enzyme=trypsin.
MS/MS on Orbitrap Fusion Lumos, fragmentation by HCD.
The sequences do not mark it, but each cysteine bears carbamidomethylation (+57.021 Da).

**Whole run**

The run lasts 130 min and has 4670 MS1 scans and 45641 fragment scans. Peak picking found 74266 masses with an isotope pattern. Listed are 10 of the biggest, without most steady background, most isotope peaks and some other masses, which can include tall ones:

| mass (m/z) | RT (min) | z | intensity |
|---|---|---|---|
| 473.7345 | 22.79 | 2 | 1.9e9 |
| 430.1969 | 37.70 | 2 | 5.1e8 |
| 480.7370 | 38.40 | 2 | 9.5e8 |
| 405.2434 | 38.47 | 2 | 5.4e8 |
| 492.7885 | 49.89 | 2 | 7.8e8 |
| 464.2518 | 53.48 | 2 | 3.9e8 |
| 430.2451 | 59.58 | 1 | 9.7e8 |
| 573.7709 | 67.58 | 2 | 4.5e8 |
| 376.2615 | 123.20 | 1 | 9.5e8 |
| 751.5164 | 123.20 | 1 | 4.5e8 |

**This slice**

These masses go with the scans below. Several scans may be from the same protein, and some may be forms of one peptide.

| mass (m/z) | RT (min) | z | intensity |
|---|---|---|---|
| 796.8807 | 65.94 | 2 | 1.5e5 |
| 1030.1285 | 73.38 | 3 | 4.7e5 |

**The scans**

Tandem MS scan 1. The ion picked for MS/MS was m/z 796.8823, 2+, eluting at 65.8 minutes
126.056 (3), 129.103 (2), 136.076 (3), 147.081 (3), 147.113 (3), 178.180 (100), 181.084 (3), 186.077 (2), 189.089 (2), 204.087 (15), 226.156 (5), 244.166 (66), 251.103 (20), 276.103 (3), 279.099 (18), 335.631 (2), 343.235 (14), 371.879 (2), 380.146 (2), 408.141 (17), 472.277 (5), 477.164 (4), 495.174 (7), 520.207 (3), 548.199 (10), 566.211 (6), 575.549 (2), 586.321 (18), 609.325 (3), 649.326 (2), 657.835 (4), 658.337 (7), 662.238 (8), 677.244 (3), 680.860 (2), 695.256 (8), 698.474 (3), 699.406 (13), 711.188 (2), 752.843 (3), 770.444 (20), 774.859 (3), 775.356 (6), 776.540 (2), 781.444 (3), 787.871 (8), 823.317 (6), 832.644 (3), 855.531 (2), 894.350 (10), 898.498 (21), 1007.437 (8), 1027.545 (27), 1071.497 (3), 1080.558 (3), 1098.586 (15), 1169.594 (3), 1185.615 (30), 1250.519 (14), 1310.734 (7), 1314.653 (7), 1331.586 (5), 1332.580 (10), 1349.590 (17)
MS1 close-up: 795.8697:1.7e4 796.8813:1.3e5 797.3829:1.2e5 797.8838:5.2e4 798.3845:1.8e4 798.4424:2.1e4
Assigned peaks: 129.103 y1-H2O; 136.076 Imm-Y; 147.113 y1; 226.156 y2-H2O; 244.166 y2; 251.103 a2; 279.099 b2; 343.235 y3; 380.146 a3; 408.141 b3; 472.277 y4; 477.164 b4-H2O; 495.174 b4; 548.199 b5-H2O; 566.211 b5; 586.321 y5; 657.835 y12++; 677.244 b6-H2O; 695.256 b6; 699.406 y6; 770.444 y7; 787.871 precursor-H2O++; 823.317 b7; 894.350 b8; 898.498 y8; 1007.437 b9; 1027.545 y9; 1098.586 y10; 1185.615 y11; 1250.519 b11; 1314.653 y12; 1331.586 b12-H2O; 1349.590 b12
Proposed peptide: DYESAEQALNEVPK (99%)

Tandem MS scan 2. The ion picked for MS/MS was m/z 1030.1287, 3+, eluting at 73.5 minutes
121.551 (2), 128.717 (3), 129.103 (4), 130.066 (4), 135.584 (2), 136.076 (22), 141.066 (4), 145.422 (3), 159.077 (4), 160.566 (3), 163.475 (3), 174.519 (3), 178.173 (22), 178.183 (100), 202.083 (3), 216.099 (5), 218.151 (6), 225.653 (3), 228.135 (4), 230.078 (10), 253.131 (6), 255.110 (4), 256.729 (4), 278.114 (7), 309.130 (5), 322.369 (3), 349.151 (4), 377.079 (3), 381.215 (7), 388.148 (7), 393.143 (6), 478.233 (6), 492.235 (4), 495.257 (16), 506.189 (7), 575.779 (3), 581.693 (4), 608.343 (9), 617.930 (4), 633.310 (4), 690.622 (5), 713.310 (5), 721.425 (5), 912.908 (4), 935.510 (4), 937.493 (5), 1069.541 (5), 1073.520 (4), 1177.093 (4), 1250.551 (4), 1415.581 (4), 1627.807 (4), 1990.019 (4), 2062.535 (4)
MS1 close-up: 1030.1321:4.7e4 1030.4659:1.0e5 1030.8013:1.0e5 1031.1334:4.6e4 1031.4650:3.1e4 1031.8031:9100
Assigned peaks: 129.103 y1-H2O; 136.076 Imm-Y; 141.066 b2-H2O; 159.077 b2; 218.151 y2; 255.110 b3-H2O; 309.130 int(GNH); 349.151 int(NYA); 381.215 y3; 388.148 b4; 393.143 int(NDY); 478.233 y4-NH3; 495.257 y4; 608.343 y5; 633.310 y11-H2O++; 721.425 y6; 937.493 y8; 1073.520 y19++
Proposed peptide: GTNDYYNDPNGNHLTESQMTDLINYAK (90%)

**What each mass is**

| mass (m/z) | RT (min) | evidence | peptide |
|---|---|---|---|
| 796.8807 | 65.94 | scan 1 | DYESAEQALNEVPK |
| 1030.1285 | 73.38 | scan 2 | GTNDYYNDPNGNHLTESQMTDLINYAK |